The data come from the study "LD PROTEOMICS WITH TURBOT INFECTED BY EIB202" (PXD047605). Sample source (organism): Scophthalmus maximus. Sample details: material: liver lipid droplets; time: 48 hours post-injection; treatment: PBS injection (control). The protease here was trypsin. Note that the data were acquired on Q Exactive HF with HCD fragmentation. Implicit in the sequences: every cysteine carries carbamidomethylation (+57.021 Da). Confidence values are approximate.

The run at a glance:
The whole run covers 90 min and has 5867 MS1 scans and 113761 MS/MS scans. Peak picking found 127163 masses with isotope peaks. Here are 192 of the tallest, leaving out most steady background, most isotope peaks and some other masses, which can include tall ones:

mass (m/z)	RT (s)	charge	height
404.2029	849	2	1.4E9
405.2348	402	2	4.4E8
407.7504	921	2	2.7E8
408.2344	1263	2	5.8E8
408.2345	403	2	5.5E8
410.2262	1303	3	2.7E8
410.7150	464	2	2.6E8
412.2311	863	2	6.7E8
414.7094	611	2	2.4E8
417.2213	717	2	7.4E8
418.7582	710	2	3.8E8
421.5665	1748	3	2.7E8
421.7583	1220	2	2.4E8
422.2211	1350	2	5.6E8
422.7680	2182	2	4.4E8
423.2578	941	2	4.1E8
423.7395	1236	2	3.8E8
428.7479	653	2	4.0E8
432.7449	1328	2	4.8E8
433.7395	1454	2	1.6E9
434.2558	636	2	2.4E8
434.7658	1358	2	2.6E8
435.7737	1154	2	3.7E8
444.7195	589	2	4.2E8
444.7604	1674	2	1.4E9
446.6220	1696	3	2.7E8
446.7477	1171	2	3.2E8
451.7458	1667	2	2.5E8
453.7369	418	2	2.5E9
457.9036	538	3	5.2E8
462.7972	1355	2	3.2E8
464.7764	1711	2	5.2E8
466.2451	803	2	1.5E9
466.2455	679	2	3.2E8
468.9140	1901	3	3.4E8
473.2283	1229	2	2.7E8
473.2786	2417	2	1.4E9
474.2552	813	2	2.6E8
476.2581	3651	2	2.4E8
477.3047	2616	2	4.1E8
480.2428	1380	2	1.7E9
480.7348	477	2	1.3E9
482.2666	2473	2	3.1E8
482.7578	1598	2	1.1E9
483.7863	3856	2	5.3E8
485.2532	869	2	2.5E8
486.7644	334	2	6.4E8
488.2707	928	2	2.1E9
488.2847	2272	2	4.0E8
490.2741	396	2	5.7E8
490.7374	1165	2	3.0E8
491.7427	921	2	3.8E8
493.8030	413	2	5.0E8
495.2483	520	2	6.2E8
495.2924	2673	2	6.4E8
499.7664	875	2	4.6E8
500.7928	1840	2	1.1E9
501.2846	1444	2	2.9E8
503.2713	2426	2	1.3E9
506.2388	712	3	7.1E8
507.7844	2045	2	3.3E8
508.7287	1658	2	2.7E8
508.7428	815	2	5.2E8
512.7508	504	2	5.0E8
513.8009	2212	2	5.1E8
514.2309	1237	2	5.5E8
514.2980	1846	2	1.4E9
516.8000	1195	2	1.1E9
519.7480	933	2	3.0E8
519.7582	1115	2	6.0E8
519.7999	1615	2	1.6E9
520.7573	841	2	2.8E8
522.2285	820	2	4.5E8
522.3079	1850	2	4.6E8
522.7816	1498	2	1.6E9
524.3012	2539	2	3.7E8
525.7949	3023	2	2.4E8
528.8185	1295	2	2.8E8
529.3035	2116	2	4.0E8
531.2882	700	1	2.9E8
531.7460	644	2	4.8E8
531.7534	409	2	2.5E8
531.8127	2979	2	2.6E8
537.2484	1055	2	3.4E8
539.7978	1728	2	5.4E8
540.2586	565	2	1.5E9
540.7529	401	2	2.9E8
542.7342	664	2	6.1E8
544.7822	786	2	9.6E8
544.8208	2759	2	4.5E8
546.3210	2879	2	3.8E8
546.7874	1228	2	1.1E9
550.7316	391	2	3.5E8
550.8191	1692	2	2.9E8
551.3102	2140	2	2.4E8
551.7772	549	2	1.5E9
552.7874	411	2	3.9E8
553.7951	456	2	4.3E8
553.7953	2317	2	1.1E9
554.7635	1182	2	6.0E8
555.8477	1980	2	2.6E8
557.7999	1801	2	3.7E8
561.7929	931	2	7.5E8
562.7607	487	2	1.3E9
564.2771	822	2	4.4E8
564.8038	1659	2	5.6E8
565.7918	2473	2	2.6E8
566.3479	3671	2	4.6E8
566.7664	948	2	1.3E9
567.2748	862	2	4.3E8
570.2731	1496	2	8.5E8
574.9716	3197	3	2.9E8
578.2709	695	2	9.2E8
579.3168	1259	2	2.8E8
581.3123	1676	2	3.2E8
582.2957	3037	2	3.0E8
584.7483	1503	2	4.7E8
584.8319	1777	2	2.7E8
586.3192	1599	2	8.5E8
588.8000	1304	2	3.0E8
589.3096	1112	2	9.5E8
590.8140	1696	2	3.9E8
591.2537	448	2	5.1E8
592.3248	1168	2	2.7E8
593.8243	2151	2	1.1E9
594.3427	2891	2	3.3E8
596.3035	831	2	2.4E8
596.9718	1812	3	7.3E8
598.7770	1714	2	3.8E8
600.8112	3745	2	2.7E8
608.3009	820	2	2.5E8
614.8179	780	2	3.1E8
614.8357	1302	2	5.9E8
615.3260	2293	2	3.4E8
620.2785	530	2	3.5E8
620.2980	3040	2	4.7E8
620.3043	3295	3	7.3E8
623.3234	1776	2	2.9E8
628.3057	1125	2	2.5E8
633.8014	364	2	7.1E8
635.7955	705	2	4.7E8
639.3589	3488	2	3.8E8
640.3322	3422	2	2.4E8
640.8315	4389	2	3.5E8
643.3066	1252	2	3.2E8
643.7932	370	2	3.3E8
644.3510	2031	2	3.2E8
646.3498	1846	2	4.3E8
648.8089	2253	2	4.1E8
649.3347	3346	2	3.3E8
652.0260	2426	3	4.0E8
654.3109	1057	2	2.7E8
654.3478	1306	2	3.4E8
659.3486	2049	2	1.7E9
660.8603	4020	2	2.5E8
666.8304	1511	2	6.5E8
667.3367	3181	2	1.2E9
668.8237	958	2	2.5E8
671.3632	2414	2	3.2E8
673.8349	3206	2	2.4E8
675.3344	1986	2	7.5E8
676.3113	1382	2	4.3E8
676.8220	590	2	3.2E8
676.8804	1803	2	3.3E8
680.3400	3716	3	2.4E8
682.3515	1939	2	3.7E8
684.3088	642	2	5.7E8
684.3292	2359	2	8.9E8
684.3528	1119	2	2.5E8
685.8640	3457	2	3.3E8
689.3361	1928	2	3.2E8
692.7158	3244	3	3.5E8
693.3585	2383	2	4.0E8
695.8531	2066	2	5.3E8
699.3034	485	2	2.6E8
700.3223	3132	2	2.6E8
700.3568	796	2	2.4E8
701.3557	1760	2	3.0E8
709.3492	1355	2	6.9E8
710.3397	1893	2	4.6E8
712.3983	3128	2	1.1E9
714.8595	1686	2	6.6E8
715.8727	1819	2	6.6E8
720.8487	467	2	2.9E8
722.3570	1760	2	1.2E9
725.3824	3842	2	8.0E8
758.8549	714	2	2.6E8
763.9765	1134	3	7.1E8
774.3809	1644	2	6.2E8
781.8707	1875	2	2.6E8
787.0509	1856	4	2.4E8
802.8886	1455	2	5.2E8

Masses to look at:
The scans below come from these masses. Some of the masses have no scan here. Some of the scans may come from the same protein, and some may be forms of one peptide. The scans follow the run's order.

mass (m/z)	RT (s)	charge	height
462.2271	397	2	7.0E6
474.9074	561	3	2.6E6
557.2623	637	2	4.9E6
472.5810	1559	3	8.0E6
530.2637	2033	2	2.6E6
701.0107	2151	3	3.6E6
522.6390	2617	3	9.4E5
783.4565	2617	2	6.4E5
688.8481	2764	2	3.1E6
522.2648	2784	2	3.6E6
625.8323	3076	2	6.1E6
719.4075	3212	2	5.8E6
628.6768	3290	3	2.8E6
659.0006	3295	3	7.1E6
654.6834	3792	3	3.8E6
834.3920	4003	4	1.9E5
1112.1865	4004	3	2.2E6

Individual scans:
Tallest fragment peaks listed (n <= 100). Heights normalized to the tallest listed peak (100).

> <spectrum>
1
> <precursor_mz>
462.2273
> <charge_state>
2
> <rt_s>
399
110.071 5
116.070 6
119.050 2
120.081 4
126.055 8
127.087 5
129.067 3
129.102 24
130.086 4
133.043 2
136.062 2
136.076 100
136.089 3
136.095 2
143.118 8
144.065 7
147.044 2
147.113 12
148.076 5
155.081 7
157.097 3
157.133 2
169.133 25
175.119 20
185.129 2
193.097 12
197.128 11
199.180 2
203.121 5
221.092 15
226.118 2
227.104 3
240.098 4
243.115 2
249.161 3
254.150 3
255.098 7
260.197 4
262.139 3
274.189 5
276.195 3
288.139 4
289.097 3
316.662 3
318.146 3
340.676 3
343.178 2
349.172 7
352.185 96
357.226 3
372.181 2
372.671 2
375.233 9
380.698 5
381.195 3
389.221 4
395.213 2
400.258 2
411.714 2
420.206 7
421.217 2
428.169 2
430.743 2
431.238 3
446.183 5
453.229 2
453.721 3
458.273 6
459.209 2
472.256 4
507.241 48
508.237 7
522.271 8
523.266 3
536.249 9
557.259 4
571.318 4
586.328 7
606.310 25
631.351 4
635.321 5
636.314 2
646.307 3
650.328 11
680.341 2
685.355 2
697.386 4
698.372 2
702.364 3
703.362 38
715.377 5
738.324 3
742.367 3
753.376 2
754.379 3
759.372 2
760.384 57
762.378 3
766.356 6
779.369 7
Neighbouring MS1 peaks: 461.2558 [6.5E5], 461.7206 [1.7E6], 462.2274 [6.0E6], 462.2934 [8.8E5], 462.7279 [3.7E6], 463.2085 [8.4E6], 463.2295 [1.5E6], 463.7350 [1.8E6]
Identified fragments: 147.113 = y1 | 262.139 = y2 | 349.172 = y3 | 420.206 = y4 | 507.241 = y5 | 606.310 = y6 | 703.362 = y7 | 352.185 = y7^2+ | 760.384 = y8 | 380.698 = y8^2+ | 221.092 = b2 | 318.146 = b3 | 129.102 = y1-H2O | 130.086 = y1-NH3 | 685.355 = y7-H2O | 343.178 = y7-H2O^2+ | 742.367 = y8-H2O | 372.181 = y8-NH3^2+ | 193.097 = a2 | 127.087 = internal GP-CO | 155.081 = internal GP | 169.133 = internal PV-CO | 197.128 = internal PV | 254.150 = internal GPV | 557.259 = internal PVSASD | 136.076 = immonium Y
Best hit: YGPVSASDK
Certainty: very strong, 99%

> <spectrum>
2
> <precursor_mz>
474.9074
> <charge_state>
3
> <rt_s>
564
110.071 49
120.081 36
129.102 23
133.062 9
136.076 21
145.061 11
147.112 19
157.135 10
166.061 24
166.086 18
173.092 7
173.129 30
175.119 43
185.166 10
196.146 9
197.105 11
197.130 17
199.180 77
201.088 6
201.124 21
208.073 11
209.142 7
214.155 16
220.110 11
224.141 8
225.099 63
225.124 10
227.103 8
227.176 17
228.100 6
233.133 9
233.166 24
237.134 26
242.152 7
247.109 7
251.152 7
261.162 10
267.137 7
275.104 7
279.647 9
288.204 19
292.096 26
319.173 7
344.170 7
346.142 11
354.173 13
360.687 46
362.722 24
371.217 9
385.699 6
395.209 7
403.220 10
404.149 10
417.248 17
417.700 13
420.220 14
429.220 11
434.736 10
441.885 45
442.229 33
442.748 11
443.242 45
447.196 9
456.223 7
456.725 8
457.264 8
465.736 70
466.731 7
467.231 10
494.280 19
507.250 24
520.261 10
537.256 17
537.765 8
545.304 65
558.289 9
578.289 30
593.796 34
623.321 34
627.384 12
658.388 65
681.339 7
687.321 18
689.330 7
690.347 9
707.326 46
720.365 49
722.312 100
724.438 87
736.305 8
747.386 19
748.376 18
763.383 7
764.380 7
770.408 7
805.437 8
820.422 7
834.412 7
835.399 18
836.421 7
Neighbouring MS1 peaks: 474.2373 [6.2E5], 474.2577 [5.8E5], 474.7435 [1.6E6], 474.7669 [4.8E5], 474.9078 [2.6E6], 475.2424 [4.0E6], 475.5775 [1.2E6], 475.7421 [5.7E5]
Identified fragments: 175.119 = y1 | 395.209 = y3 | 494.280 = y4 | 623.321 = y5 | 720.365 = y6 | 360.687 = y6^2+ | 429.220 = y7^2+ | 537.256 = y9^2+ | 593.796 = y10^2+ | 441.885 = y11^3+ | 237.134 = b2 | 456.223 = b8-H2O^2+ | 209.142 = a2 | 110.071 = immonium H | 136.076 = immonium Y | 456.725 = b8-H2O^2+ 13C
Best hit: VHLSEHPEVYGR
Certainty: very strong, 99%

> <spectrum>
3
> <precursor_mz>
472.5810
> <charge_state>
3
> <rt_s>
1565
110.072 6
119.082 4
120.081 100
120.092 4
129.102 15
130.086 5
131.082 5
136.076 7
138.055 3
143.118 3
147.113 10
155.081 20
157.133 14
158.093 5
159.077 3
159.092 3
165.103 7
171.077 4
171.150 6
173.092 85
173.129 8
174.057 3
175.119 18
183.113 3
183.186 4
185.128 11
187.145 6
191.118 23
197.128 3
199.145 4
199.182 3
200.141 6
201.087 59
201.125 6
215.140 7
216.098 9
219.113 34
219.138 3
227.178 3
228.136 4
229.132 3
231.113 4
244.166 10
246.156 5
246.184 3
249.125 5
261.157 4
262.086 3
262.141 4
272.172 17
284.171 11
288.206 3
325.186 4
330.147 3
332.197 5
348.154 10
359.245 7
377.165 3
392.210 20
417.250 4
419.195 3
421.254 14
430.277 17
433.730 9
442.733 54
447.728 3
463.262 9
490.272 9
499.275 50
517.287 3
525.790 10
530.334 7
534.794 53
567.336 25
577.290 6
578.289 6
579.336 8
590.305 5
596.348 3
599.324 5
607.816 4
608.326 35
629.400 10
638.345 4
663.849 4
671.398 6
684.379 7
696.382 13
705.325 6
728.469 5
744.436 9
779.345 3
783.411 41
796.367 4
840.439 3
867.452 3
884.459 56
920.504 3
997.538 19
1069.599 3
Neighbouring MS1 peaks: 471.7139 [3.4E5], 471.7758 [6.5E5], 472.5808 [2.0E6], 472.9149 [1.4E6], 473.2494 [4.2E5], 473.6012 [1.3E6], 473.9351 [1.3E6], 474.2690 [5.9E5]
Identified fragments: 175.119 = y1 | 246.156 = y2 | 430.277 = y4 | 567.336 = y5 | 284.171 = y5^2+ | 696.382 = y6 | 783.411 = y7 | 392.210 = y7^2+ | 884.459 = y8 | 442.733 = y8^2+ | 997.538 = y9 | 499.275 = y9^2+ | 534.794 = y10^2+ | 608.326 = y11^2+ | 201.087 = b2 | 348.154 = b3 | 419.195 = b4 | 158.093 = y1-NH3 | 229.132 = y2-NH3 | 433.730 = y8-H2O^2+ | 490.272 = y9-H2O^2+ | 525.790 = y10-H2O^2+ | 599.324 = y11-H2O^2+ | 663.849 = y12-H2O^2+ | 330.147 = b3-H2O | 173.092 = a2 | 157.133 = internal AL-CO | 185.128 = internal AL | 187.145 = internal LT-CO | 191.118 = internal FA-CO | 197.128 = internal LT-H2O | 215.140 = internal LT | 219.113 = internal FA | 332.197 = internal FAL | 110.072 = immonium H | 120.081 = immonium F
Best hit: AEFALTSEHALAR
Certainty: very strong, 99%

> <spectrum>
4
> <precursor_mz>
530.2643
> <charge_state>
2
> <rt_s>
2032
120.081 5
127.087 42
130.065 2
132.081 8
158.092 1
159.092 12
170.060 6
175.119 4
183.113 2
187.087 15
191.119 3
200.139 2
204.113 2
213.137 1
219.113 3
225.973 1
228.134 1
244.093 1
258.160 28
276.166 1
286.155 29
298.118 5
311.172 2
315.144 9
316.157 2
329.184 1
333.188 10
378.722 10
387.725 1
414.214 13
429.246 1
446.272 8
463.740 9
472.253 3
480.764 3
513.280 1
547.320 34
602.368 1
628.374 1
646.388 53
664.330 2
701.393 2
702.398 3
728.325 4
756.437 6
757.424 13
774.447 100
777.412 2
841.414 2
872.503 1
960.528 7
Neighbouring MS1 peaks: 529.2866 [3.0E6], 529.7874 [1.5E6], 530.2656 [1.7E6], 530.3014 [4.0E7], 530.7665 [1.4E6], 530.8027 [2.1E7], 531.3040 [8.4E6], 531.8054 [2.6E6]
Identified fragments: 728.325 = y6 | 841.414 = y7 | 219.113 = b2 | 664.330 = y6-CH4SO | 777.412 = y7-CH4SO | 472.253 = b5-H2O | 191.119 = a2 | 120.081 = immonium F
Best hit: FAIGTEFM[+15.9949]K
Certainty: strong, 90%

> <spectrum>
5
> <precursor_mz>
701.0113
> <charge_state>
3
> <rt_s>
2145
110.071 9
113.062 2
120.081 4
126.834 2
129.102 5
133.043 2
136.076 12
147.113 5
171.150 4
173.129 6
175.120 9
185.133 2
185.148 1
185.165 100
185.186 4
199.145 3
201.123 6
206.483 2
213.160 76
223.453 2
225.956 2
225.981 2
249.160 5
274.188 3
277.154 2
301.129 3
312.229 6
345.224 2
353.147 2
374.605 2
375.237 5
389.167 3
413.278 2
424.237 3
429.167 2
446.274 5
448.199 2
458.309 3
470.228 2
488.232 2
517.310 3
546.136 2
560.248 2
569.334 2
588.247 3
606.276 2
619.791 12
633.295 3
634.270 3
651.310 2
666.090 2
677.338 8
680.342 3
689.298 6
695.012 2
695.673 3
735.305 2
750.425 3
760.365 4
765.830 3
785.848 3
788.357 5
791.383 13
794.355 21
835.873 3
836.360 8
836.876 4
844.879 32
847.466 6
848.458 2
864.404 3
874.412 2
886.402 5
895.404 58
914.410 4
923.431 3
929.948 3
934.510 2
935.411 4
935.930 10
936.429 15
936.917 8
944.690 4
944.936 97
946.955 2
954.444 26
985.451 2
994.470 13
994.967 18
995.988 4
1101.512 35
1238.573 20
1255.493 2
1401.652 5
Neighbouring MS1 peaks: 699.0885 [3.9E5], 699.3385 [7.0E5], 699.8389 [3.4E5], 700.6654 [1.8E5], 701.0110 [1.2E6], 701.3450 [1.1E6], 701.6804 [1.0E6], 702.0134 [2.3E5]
Identified fragments: 175.120 = y1 | 274.188 = y2 | 375.237 = y3 | 446.274 = y4 | 517.310 = y5 | 677.338 = y6 | 791.383 = y7 | 954.444 = y8 | 1101.512 = y9 | 1238.573 = y10 | 619.791 = y10^2+ | 1401.652 = y11 | 794.355 = y13^2+ | 844.879 = y14^2+ | 895.404 = y15^2+ | 944.936 = y16^2+ | 994.470 = y17^2+ | 213.160 = b2 | 312.229 = b3 | 413.278 = b4 | 914.410 = b16^2+ | 936.429 = y8-H2O | 785.848 = y13-NH3^2+ | 835.873 = y14-H2O^2+ | 836.360 = y14-NH3^2+ | 886.402 = y15-H2O^2+ | 935.930 = y16-H2O^2+ | 185.165 = a2 | 695.012 = precursor-H2O^3+ | 171.150 = internal VV-CO | 173.129 = internal VT-CO | 199.145 = internal VV | 201.123 = internal VT | 301.129 = internal YH | 389.167 = internal TTGE | 448.199 = internal YHF | 110.071 = immonium H | 120.081 = immonium F | 133.043 = immonium C(cam) | 136.076 = immonium Y | 994.967 = y17^2+ 13C
Best hit: IVVTTGEYHFYNCAATVR
Certainty: very strong, 99%

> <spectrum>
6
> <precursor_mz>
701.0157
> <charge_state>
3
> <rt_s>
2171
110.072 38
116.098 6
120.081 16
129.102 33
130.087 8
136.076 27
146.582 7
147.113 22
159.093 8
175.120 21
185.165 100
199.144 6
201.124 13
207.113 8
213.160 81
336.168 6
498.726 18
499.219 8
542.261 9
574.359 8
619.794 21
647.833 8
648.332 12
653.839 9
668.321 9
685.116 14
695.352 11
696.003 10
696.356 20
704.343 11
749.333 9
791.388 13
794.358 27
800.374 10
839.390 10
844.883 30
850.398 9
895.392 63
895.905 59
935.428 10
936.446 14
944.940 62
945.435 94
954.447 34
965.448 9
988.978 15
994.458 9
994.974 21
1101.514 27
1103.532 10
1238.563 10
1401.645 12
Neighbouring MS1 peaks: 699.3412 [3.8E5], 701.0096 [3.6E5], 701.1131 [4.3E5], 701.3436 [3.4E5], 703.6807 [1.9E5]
Same precursor as scan 5 and at about the same time. Shared peaks include scan 5's y10, y10^2+, y11, y13^2+, y14^2+, y15^2+, y16^2+ and y17^2+.
Identified fragments: 175.120 = y1 | 791.388 = y7 | 954.447 = y8 | 1101.514 = y9 | 1238.563 = y10 | 619.794 = y10^2+ | 1401.645 = y11 | 794.358 = y13^2+ | 844.883 = y14^2+ | 895.392 = y15^2+ | 944.940 = y16^2+ | 994.458 = y17^2+ | 213.160 = b2 | 936.446 = y8-H2O | 542.261 = y9-H2O^2+ | 704.343 = b12-NH3^2+ | 185.165 = a2 | 199.144 = internal VV | 201.124 = internal VT | 110.072 = immonium H | 120.081 = immonium F | 136.076 = immonium Y | 945.435 = y16^2+ 13C
Best hit: IVVTTGEYHFYNCAATVR
Certainty: strong, 90%

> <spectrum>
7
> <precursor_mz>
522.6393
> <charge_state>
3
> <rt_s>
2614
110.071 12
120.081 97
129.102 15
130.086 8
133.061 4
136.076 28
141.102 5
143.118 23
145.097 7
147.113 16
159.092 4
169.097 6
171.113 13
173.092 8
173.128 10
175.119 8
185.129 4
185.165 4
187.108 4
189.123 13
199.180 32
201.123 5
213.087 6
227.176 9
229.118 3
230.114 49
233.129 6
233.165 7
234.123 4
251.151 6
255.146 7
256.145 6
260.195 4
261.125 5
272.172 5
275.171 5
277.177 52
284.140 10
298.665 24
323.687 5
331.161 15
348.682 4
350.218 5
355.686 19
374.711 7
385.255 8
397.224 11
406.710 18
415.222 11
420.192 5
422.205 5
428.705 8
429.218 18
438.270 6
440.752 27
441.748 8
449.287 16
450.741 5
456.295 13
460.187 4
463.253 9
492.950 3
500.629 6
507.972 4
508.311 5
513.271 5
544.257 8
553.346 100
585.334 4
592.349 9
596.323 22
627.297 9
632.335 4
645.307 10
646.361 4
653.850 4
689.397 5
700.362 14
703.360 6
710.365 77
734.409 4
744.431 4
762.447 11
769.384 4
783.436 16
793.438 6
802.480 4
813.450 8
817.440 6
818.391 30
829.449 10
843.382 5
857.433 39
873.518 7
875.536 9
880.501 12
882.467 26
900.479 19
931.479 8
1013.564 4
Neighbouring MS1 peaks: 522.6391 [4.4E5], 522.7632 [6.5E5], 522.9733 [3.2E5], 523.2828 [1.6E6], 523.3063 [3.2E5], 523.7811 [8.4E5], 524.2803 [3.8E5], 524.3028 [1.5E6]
Identified fragments: 175.119 = y1 | 272.172 = y2 | 385.255 = y3 | 456.295 = y4 | 553.346 = y5 | 277.177 = y5^2+ | 585.334 = b5 | 700.362 = b6 | 813.450 = b7 | 900.479 = b8 | 450.741 = b8^2+ | 1013.564 = b9 | 255.146 = y2-NH3 | 882.467 = b8-H2O | 415.222 = internal VDIS
Best hit: KTQQVDISIPALPR
Certainty: very strong, 99%

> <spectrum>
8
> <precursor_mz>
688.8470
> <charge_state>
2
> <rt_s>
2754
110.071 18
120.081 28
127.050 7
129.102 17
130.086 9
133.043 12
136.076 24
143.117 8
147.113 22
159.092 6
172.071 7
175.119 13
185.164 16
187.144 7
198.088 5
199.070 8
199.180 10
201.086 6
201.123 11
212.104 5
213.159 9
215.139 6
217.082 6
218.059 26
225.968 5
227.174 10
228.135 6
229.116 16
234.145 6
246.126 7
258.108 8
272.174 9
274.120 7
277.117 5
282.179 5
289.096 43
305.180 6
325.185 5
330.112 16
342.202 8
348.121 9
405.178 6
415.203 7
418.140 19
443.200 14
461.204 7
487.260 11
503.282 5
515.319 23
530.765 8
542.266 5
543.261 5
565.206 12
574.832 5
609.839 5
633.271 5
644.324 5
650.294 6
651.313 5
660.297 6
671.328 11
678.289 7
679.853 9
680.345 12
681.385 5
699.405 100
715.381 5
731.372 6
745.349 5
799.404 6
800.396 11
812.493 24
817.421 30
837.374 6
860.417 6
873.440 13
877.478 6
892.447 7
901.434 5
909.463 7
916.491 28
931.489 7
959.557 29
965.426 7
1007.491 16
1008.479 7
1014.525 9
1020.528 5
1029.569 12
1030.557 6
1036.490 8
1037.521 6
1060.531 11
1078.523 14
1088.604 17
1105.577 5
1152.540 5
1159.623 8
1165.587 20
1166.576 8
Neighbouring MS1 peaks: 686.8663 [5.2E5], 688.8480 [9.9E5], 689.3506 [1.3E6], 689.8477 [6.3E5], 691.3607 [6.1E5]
Identified fragments: 147.113 = y1 | 234.145 = y2 | 305.180 = y3 | 515.319 = y5 | 699.405 = y7 | 812.493 = y8 | 959.557 = y9 | 1088.604 = y10 | 1159.623 = y11 | 218.059 = b2 | 289.096 = b3 | 418.140 = b4 | 565.206 = b5 | 678.289 = b6 | 129.102 = y1-H2O | 130.086 = y1-NH3 | 681.385 = y7-H2O | 133.043 = a1 | 650.294 = a6 | 258.108 = internal GAE | 282.179 = internal PLA | 405.178 = internal GAEF | 120.081 = immonium F
Best hit: CGAEFLPSPLASK
Certainty: very strong, 99%

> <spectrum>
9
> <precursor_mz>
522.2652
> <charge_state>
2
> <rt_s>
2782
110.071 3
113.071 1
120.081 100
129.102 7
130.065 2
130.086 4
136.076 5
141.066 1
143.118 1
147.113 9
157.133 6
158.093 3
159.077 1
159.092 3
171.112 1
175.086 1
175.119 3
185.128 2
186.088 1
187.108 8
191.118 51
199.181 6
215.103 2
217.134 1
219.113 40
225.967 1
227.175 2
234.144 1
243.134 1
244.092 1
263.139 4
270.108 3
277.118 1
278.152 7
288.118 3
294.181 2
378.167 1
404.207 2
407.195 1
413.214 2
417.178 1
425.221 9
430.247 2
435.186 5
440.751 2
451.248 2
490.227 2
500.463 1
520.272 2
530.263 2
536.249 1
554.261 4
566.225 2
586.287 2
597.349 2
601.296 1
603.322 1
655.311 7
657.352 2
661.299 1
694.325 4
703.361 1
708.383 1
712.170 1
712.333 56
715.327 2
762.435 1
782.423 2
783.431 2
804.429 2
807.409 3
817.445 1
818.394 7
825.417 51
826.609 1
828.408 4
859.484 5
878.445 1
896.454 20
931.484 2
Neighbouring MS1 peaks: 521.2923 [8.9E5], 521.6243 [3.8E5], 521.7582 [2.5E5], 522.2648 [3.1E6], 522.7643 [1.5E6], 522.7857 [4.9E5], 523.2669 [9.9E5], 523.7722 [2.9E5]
Relative to scan 4, this peptide measures about 16.00 Da lighter. Shared peaks include that scan's b2. Shifted by that mass: that scan's y6 to 712.333, y7 to 825.417.
Identified fragments: 147.113 = y1 | 278.152 = y2 | 425.221 = y3 | 554.261 = y4 | 655.311 = y5 | 712.333 = y6 | 825.417 = y7 | 413.214 = y7^2+ | 896.454 = y8 | 219.113 = b2 | 129.102 = y1-H2O | 130.086 = y1-NH3 | 536.249 = y4-H2O | 694.325 = y6-H2O | 807.409 = y7-H2O | 404.207 = y7-H2O^2+ | 878.445 = y8-H2O | 601.296 = b6-H2O | 191.118 = a2 | 141.066 = internal GT-H2O | 143.118 = internal IG-CO | 157.133 = internal AI-CO | 159.077 = internal GT | 171.112 = internal IG | 185.128 = internal AI | 270.108 = internal GTE-H2O | 277.118 = internal EF | 288.118 = internal GTE | 378.167 = internal TEF | 435.186 = internal GTEF | 120.081 = immonium F
Best hit: FAIGTEFMK
Certainty: very strong, 99%

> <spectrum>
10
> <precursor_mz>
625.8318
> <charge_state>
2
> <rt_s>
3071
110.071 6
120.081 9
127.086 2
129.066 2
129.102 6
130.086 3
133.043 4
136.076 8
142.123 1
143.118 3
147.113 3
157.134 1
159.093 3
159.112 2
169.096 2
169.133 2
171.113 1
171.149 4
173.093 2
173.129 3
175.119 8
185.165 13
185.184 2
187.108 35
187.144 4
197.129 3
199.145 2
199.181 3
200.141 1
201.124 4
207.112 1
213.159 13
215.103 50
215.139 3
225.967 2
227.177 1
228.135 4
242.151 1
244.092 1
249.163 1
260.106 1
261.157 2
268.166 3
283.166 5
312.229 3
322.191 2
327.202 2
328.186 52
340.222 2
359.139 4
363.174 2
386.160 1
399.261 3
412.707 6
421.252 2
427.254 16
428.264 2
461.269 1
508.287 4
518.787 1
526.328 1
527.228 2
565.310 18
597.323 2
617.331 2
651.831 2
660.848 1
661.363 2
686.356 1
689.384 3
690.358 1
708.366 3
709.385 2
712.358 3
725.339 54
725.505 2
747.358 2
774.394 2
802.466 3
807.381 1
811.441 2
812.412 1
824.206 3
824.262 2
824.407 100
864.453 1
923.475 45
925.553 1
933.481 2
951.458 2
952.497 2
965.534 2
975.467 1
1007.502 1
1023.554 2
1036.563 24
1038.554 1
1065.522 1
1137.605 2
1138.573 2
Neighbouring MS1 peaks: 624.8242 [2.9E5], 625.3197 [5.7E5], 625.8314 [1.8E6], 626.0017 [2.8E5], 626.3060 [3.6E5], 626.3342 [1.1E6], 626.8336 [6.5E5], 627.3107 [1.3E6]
Identified fragments: 175.119 = y1 | 322.191 = y2 | 421.252 = y3 | 508.287 = y4 | 565.310 = y5 | 725.339 = y6 | 363.174 = y6^2+ | 824.407 = y7 | 412.707 = y7^2+ | 923.475 = y8 | 1036.563 = y9 | 518.787 = y9^2+ | 215.103 = b2 | 328.186 = b3 | 427.254 = b4 | 526.328 = b5 | 686.356 = b6 | 807.381 = y7-NH3 | 187.108 = a2 | 399.261 = a4 | 171.149 = internal VV-CO | 185.165 = internal VL-CO | 199.145 = internal VV | 213.159 = internal VL | 260.106 = internal VC | 312.229 = internal VLV | 120.081 = immonium F | 133.043 = immonium C(cam)
Best hit: DVLVVCGSVFR
Certainty: very strong, 99%

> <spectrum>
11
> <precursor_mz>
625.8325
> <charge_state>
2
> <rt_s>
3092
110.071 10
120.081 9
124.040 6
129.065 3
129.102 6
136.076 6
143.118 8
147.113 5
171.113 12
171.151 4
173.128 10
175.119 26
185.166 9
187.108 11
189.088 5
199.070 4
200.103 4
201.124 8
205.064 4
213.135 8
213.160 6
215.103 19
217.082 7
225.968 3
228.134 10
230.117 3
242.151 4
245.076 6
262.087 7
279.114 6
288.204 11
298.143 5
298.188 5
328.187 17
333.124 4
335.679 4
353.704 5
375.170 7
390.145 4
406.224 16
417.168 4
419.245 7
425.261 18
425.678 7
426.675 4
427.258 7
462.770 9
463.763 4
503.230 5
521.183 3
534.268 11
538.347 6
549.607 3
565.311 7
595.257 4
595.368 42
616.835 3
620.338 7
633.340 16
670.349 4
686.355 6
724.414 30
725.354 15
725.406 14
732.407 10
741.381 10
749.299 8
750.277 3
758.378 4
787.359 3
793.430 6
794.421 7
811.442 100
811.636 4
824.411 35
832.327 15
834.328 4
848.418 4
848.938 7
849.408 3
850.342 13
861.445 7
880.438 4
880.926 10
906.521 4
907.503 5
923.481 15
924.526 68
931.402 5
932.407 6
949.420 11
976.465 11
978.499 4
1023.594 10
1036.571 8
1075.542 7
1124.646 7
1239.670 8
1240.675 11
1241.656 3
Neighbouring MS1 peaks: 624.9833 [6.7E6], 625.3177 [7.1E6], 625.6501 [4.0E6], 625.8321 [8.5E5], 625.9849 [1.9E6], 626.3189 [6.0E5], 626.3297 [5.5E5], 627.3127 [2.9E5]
Same precursor as scan 10 and at about the same time. Recurring here: that scan's b4, b6, y1, y5, y6, y7, y8 and y9.
Identified fragments: 175.119 = y1 | 565.311 = y5 | 725.354 = y6 | 824.411 = y7 | 923.481 = y8 | 1036.571 = y9 | 215.103 = b2 | 328.187 = b3 | 427.258 = b4 | 686.355 = b6 | 187.108 = a2 | 616.835 = precursor-H2O^2+ | 120.081 = immonium F
Best hit: DVLVVCGSVFR
Certainty: very strong, 99%
Another precursor seems to contribute: IGGM[+15.9949]QMDTVLSEGLHLR [z=3] - 171.113 = b2 | 228.134 = b3 | 288.204 = y2 | 375.170 = b4 | 425.261 = y3 | 503.230 = b5 | 538.347 = y4 | 595.368 = y5 | 724.414 = y6 | 749.299 = b7 | 811.442 = y7 | 850.342 = b8 | 924.526 = y8 | 949.420 = b9 | 1023.594 = y9 | 1124.646 = y10 | 1239.670 = y11

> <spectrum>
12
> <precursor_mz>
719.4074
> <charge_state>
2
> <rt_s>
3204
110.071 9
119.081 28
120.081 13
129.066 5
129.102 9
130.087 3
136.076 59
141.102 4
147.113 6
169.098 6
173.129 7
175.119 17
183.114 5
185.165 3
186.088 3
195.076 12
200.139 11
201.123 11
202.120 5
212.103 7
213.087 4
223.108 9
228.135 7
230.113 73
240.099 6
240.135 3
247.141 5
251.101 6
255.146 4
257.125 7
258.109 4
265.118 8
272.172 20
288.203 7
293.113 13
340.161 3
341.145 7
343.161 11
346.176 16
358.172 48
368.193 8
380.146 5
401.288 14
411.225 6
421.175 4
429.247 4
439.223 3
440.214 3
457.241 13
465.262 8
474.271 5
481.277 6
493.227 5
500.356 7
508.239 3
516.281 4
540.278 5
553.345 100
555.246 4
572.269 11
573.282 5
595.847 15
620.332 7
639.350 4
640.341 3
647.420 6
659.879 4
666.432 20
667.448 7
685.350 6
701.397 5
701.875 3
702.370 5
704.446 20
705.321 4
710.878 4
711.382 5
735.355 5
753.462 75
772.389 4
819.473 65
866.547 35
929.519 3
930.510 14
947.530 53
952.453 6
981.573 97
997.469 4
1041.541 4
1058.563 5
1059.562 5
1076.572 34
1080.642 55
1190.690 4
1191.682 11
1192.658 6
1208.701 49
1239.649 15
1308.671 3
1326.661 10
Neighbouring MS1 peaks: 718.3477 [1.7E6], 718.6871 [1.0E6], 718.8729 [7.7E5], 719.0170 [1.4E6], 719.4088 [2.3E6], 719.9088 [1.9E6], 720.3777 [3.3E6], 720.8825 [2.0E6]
Relative to scan 7, this peptide measures about 128.10 Da lighter. Shared peaks include scan 7's y1, y2 and y5. Shifted by that mass: that scan's b5 to 457.241 (b4 here), b6 to 572.269 (b5 here), b7 to 685.350 (b6 here), b8 to 772.389 (b7 here).
Identified fragments: 175.119 = y1 | 272.172 = y2 | 553.345 = y5 | 666.432 = y6 | 753.462 = y7 | 866.547 = y8 | 981.573 = y9 | 1080.642 = y10 | 1208.701 = y11 | 230.113 = b2 | 358.172 = b3 | 457.241 = b4 | 572.269 = b5 | 685.350 = b6 | 772.389 = b7 | 255.146 = y2-NH3 | 1190.690 = y11-H2O | 1191.682 = y11-NH3 | 595.847 = y11-H2O^2+ | 659.879 = y12-H2O^2+ | 212.103 = b2-H2O | 213.087 = b2-NH3 | 340.161 = b3-H2O | 341.145 = b3-NH3 | 440.214 = b4-NH3 | 555.246 = b5-NH3 | 202.120 = a2 | 429.247 = a4 | 141.102 = internal PA-CO | 169.098 = internal PA | 173.129 = internal IS-CO | 183.114 = internal IS-H2O | 200.139 = internal QV-CO | 201.123 = internal IS | 228.135 = internal QV | 257.125 = internal QQ | 343.161 = internal QVD
Best hit: TQQVDISIPALPR
Certainty: very strong, 99%

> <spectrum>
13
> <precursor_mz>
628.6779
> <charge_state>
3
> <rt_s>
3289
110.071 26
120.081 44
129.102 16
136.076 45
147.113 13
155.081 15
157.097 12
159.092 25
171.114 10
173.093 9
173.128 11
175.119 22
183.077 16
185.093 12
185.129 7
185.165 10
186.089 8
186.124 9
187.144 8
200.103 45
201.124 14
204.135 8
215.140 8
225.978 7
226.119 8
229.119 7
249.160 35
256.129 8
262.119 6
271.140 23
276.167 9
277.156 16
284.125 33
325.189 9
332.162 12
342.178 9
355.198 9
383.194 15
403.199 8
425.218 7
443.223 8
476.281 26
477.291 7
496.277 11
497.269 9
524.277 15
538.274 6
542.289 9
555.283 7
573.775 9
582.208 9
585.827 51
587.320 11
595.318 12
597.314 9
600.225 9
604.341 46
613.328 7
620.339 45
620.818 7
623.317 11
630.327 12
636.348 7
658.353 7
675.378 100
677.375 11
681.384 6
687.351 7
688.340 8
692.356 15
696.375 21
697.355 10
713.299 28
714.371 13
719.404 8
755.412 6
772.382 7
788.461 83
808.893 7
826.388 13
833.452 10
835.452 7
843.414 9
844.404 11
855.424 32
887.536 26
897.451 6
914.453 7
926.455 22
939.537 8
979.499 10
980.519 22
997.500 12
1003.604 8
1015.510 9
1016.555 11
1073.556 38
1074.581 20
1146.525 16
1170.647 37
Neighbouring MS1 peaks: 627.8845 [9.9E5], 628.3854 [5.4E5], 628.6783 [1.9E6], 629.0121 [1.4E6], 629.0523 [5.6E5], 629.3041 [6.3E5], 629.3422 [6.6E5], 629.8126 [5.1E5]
Identified fragments: 175.119 = y1 | 276.167 = y2 | 476.281 = y4 | 604.341 = y5 | 675.378 = y6 | 788.461 = y7 | 887.536 = y8 | 1170.647 = y11 | 585.827 = y11^2+ | 636.348 = y12^2+ | 200.103 = b2 | 271.140 = b3 | 342.178 = b4 | 443.223 = b5 | 542.289 = b6 | 613.328 = b7 | 714.371 = b8 | 997.500 = b11 | 186.124 = y3-H2O^2+ | 587.320 = y5-NH3 | 658.353 = y6-NH3 | 183.077 = b2-NH3 | 425.218 = b5-H2O | 524.277 = b6-H2O | 595.318 = b7-H2O | 696.375 = b8-H2O | 697.355 = b8-NH3 | 155.081 = internal PG | 171.114 = internal VA | 173.093 = internal AT | 173.128 = internal TV-CO | 185.129 = internal LA | 187.144 = internal LT-CO | 201.124 = internal TV | 215.140 = internal LT | 229.119 = internal EV | 256.129 = internal TPG | 284.125 = internal PGE | 383.194 = internal PGEV | 496.277 = internal PGEVL
Best hit: AQAATVATPGEVLAQSLTR
Certainty: very strong, 99%

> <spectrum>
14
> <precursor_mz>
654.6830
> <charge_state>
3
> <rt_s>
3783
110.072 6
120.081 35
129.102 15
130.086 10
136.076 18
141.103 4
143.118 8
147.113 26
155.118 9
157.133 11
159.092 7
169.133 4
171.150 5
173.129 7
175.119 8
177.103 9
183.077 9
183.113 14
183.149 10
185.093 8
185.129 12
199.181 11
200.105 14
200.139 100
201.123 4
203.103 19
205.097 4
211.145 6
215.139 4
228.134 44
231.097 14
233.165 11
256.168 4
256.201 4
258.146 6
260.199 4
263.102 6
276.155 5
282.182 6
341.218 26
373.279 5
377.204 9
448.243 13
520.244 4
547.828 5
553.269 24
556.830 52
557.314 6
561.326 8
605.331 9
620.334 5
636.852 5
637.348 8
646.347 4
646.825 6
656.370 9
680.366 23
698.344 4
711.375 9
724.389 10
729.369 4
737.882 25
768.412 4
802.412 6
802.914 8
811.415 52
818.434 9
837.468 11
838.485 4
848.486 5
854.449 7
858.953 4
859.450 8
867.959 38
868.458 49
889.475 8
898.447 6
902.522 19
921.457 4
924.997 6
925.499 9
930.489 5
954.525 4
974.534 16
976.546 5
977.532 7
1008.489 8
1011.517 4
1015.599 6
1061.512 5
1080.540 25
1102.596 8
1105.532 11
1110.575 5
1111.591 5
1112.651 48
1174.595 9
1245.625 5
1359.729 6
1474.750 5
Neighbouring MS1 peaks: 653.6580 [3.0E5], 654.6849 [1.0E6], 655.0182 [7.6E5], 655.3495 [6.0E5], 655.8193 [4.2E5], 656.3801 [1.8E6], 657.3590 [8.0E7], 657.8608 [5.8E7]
Identified fragments: 147.113 = y1 | 276.155 = y2 | 377.204 = y3 | 448.243 = y4 | 561.326 = y5 | 724.389 = y6 | 837.468 = y7 | 974.534 = y8 | 1102.596 = y9 | 636.852 = y11^2+ | 1359.729 = y12 | 680.366 = y12^2+ | 1474.750 = y13 | 737.882 = y13^2+ | 811.415 = y14^2+ | 867.959 = y15^2+ | 228.134 = b2 | 341.218 = b3 | 129.102 = y1-H2O | 130.086 = y1-NH3 | 258.146 = y2-H2O | 802.412 = y14-H2O^2+ | 858.953 = y15-H2O^2+ | 859.450 = y15-NH3^2+ | 200.139 = a2 | 157.133 = internal IA-CO | 185.129 = internal IA | 203.103 = internal TE-CO | 231.097 = internal TE | 263.102 = internal FD | 110.072 = immonium H | 120.081 = immonium F | 136.076 = immonium Y | 637.348 = y11^2+ 13C | 802.914 = y14-H2O^2+ 13C | 868.458 = y15^2+ 13C
Best hit: NLLFDSGLQHLYIATEK
Certainty: very strong, 99%

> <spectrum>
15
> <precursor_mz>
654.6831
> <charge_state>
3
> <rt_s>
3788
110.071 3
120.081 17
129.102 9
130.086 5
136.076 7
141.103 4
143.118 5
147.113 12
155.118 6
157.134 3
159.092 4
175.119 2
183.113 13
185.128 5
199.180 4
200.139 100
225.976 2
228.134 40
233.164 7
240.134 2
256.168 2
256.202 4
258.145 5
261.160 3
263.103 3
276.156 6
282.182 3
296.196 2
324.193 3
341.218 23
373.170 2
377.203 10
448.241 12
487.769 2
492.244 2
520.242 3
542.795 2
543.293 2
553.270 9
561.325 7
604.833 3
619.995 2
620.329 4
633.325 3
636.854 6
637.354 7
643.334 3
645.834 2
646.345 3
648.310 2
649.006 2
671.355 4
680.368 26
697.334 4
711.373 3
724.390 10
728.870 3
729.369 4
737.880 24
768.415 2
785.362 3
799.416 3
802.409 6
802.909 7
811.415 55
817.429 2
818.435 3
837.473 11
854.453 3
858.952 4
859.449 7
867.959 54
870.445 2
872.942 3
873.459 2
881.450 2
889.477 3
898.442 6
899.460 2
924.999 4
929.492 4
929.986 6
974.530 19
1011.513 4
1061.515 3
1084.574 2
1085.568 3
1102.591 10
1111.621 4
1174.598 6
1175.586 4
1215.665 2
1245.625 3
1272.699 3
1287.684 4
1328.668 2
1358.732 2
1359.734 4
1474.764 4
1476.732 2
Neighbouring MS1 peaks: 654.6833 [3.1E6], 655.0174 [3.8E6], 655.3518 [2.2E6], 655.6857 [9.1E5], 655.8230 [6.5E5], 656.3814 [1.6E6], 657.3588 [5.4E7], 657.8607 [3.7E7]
Same precursor as scan 14 and at about the same time. Shared peaks include that scan's y9, y11^2+, y12, y12^2+, y13, y13^2+, y14^2+ and y15^2+.
Identified fragments: 147.113 = y1 | 276.156 = y2 | 377.203 = y3 | 448.241 = y4 | 561.325 = y5 | 724.390 = y6 | 837.473 = y7 | 974.530 = y8 | 487.769 = y8^2+ | 1102.591 = y9 | 1215.665 = y10 | 1272.699 = y11 | 636.854 = y11^2+ | 1359.734 = y12 | 680.368 = y12^2+ | 1474.764 = y13 | 737.880 = y13^2+ | 811.415 = y14^2+ | 867.959 = y15^2+ | 228.134 = b2 | 341.218 = b3 | 129.102 = y1-H2O | 130.086 = y1-NH3 | 258.145 = y2-H2O | 1084.574 = y9-H2O | 1085.568 = y9-NH3 | 542.795 = y9-H2O^2+ | 728.870 = y13-H2O^2+ | 802.409 = y14-H2O^2+ | 802.909 = y14-NH3^2+ | 858.952 = y15-H2O^2+ | 859.449 = y15-NH3^2+ | 324.193 = b3-NH3 | 899.460 = b16-H2O^2+ | 200.139 = a2 | 649.006 = precursor-NH3^3+ | 157.134 = internal IA-CO | 185.128 = internal IA | 233.164 = internal LF-CO | 261.160 = internal LF | 263.103 = internal FD | 373.170 = internal DSGL | 110.071 = immonium H | 120.081 = immonium F | 136.076 = immonium Y | 543.293 = y9-H2O^2+ 13C | 637.354 = y11^2+ 13C | 729.369 = y13-H2O^2+ 13C
Best hit: NLLFDSGLQHLYIATEK
Certainty: very strong, 99%

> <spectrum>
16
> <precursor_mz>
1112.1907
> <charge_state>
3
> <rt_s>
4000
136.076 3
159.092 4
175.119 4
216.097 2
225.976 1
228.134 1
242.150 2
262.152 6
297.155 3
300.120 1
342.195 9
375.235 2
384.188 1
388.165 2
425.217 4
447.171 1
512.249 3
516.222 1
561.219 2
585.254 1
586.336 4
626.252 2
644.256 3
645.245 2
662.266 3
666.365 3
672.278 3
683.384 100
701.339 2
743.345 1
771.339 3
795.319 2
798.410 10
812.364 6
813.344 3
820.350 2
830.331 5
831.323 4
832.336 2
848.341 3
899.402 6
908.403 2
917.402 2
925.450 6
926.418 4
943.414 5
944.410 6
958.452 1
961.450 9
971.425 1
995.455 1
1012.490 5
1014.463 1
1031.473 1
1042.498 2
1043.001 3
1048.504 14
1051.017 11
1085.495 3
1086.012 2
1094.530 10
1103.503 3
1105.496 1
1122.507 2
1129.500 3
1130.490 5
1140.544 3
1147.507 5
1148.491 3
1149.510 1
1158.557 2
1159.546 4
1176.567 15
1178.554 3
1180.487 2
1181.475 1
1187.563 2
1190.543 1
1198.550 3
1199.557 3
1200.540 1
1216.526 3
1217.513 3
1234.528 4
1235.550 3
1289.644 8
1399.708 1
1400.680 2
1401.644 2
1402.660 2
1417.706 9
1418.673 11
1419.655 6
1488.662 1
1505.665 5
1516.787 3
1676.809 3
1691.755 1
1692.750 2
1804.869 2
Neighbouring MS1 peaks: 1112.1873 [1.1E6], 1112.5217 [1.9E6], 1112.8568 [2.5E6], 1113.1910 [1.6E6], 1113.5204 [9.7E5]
Identified fragments: 175.119 = y1 | 262.152 = y2 | 375.235 = y3 | 586.336 = y5 | 683.384 = y6 | 342.195 = y6^2+ | 798.410 = y7 | 1048.504 = y9 | 1176.567 = y10 | 1289.644 = y11 | 1417.706 = y12 | 1516.787 = y13 | 1676.809 = y14 | 1804.869 = y15 | 1051.017 = y18^2+ | 1094.530 = y19^2+ | 1187.563 = y20^2+ | 447.171 = b4 | 561.219 = b5 | 662.266 = b6 | 848.341 = b7 | 1147.507 = b9 | 1234.528 = b10 | 666.365 = y6-NH3 | 1031.473 = y9-NH3 | 1158.557 = y10-H2O | 1159.546 = y10-NH3 | 1399.708 = y12-H2O | 1400.680 = y12-NH3 | 958.452 = y16-NH3^2+ | 1042.498 = y18-NH3^2+ | 1086.012 = y19-NH3^2+ | 1178.554 = y20-H2O^2+ | 300.120 = b3-H2O | 644.256 = b6-H2O | 645.245 = b6-NH3 | 830.331 = b7-H2O | 831.323 = b7-NH3 | 943.414 = b8-H2O | 944.410 = b8-NH3 | 1129.500 = b9-H2O | 1130.490 = b9-NH3 | 1216.526 = b10-H2O | 1217.513 = b10-NH3 | 820.350 = a7 | 216.097 = internal NT | 228.134 = internal VQ | 242.150 = internal QI | 297.155 = internal PAQ | 384.188 = internal SPAQ | 388.165 = internal QCV | 425.217 = internal PAQQ | 516.222 = internal QQCV | 136.076 = immonium Y | 159.092 = immonium W | 1043.001 = y18-NH3^2+ 13C
Best hit: STEENTWLWSPAQQCVQIQSYDPPNLSR
Certainty: very strong, 99%

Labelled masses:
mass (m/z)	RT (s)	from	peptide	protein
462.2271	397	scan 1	YGPVSASDK	Putative plexin-B2-like (A0A2U9B3F2)
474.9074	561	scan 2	VHLSEHPEVYGR	Putative plexin-B2-like (A0A2U9B3F2)
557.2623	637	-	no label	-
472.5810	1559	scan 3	AEFALTSEHALAR	Putative plexin-B2-like (A0A2U9B3F2)
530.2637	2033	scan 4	FAIGTEFM[+15.9949]K	Putative plexin-B2-like (A0A2U9B3F2)
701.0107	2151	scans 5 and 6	IVVTTGEYHFYNCAATVR	Putative plexin-B2-like (A0A2U9B3F2)
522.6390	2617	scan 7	KTQQVDISIPALPR	Putative plexin-B2-like (A0A2U9B3F2)
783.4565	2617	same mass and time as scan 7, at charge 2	KTQQVDISIPALPR	Putative plexin-B2-like (A0A2U9B3F2)
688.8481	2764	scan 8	CGAEFLPSPLASK	Putative plexin-B2-like (A0A2U9B3F2)
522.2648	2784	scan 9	FAIGTEFMK	Putative plexin-B2-like (A0A2U9B3F2)
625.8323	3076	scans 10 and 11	DVLVVCGSVFR	Putative plexin-B2-like (A0A2U9B3F2)
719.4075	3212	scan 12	TQQVDISIPALPR	Putative plexin-B2-like (A0A2U9B3F2)
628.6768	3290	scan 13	AQAATVATPGEVLAQSLTR	Putative plexin-B2-like (A0A2U9B3F2)
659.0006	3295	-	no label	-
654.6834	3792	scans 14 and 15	NLLFDSGLQHLYIATEK	Putative plexin-B2-like (A0A2U9B3F2)
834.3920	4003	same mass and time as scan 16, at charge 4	STEENTWLWSPAQQCVQIQSYDPPNLSR	Putative plexin-B2-like (A0A2U9B3F2)
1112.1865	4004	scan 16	STEENTWLWSPAQQCVQIQSYDPPNLSR	Putative plexin-B2-like (A0A2U9B3F2)

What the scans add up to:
- Scans 1, 2, 3, 4, 5, 6, 7, 8, 9, 10, 11, 12, 13, 14, 15 and 16: 12 peptides of Putative plexin-B2-like (SMAX5B_019274, A0A2U9B3F2). These scans cover residues 120-130, 292-310, 314-322, 397-422, 452-463, 476-492, 537-564, 566-579, 639-656 and 737-745 of its 1881 residues.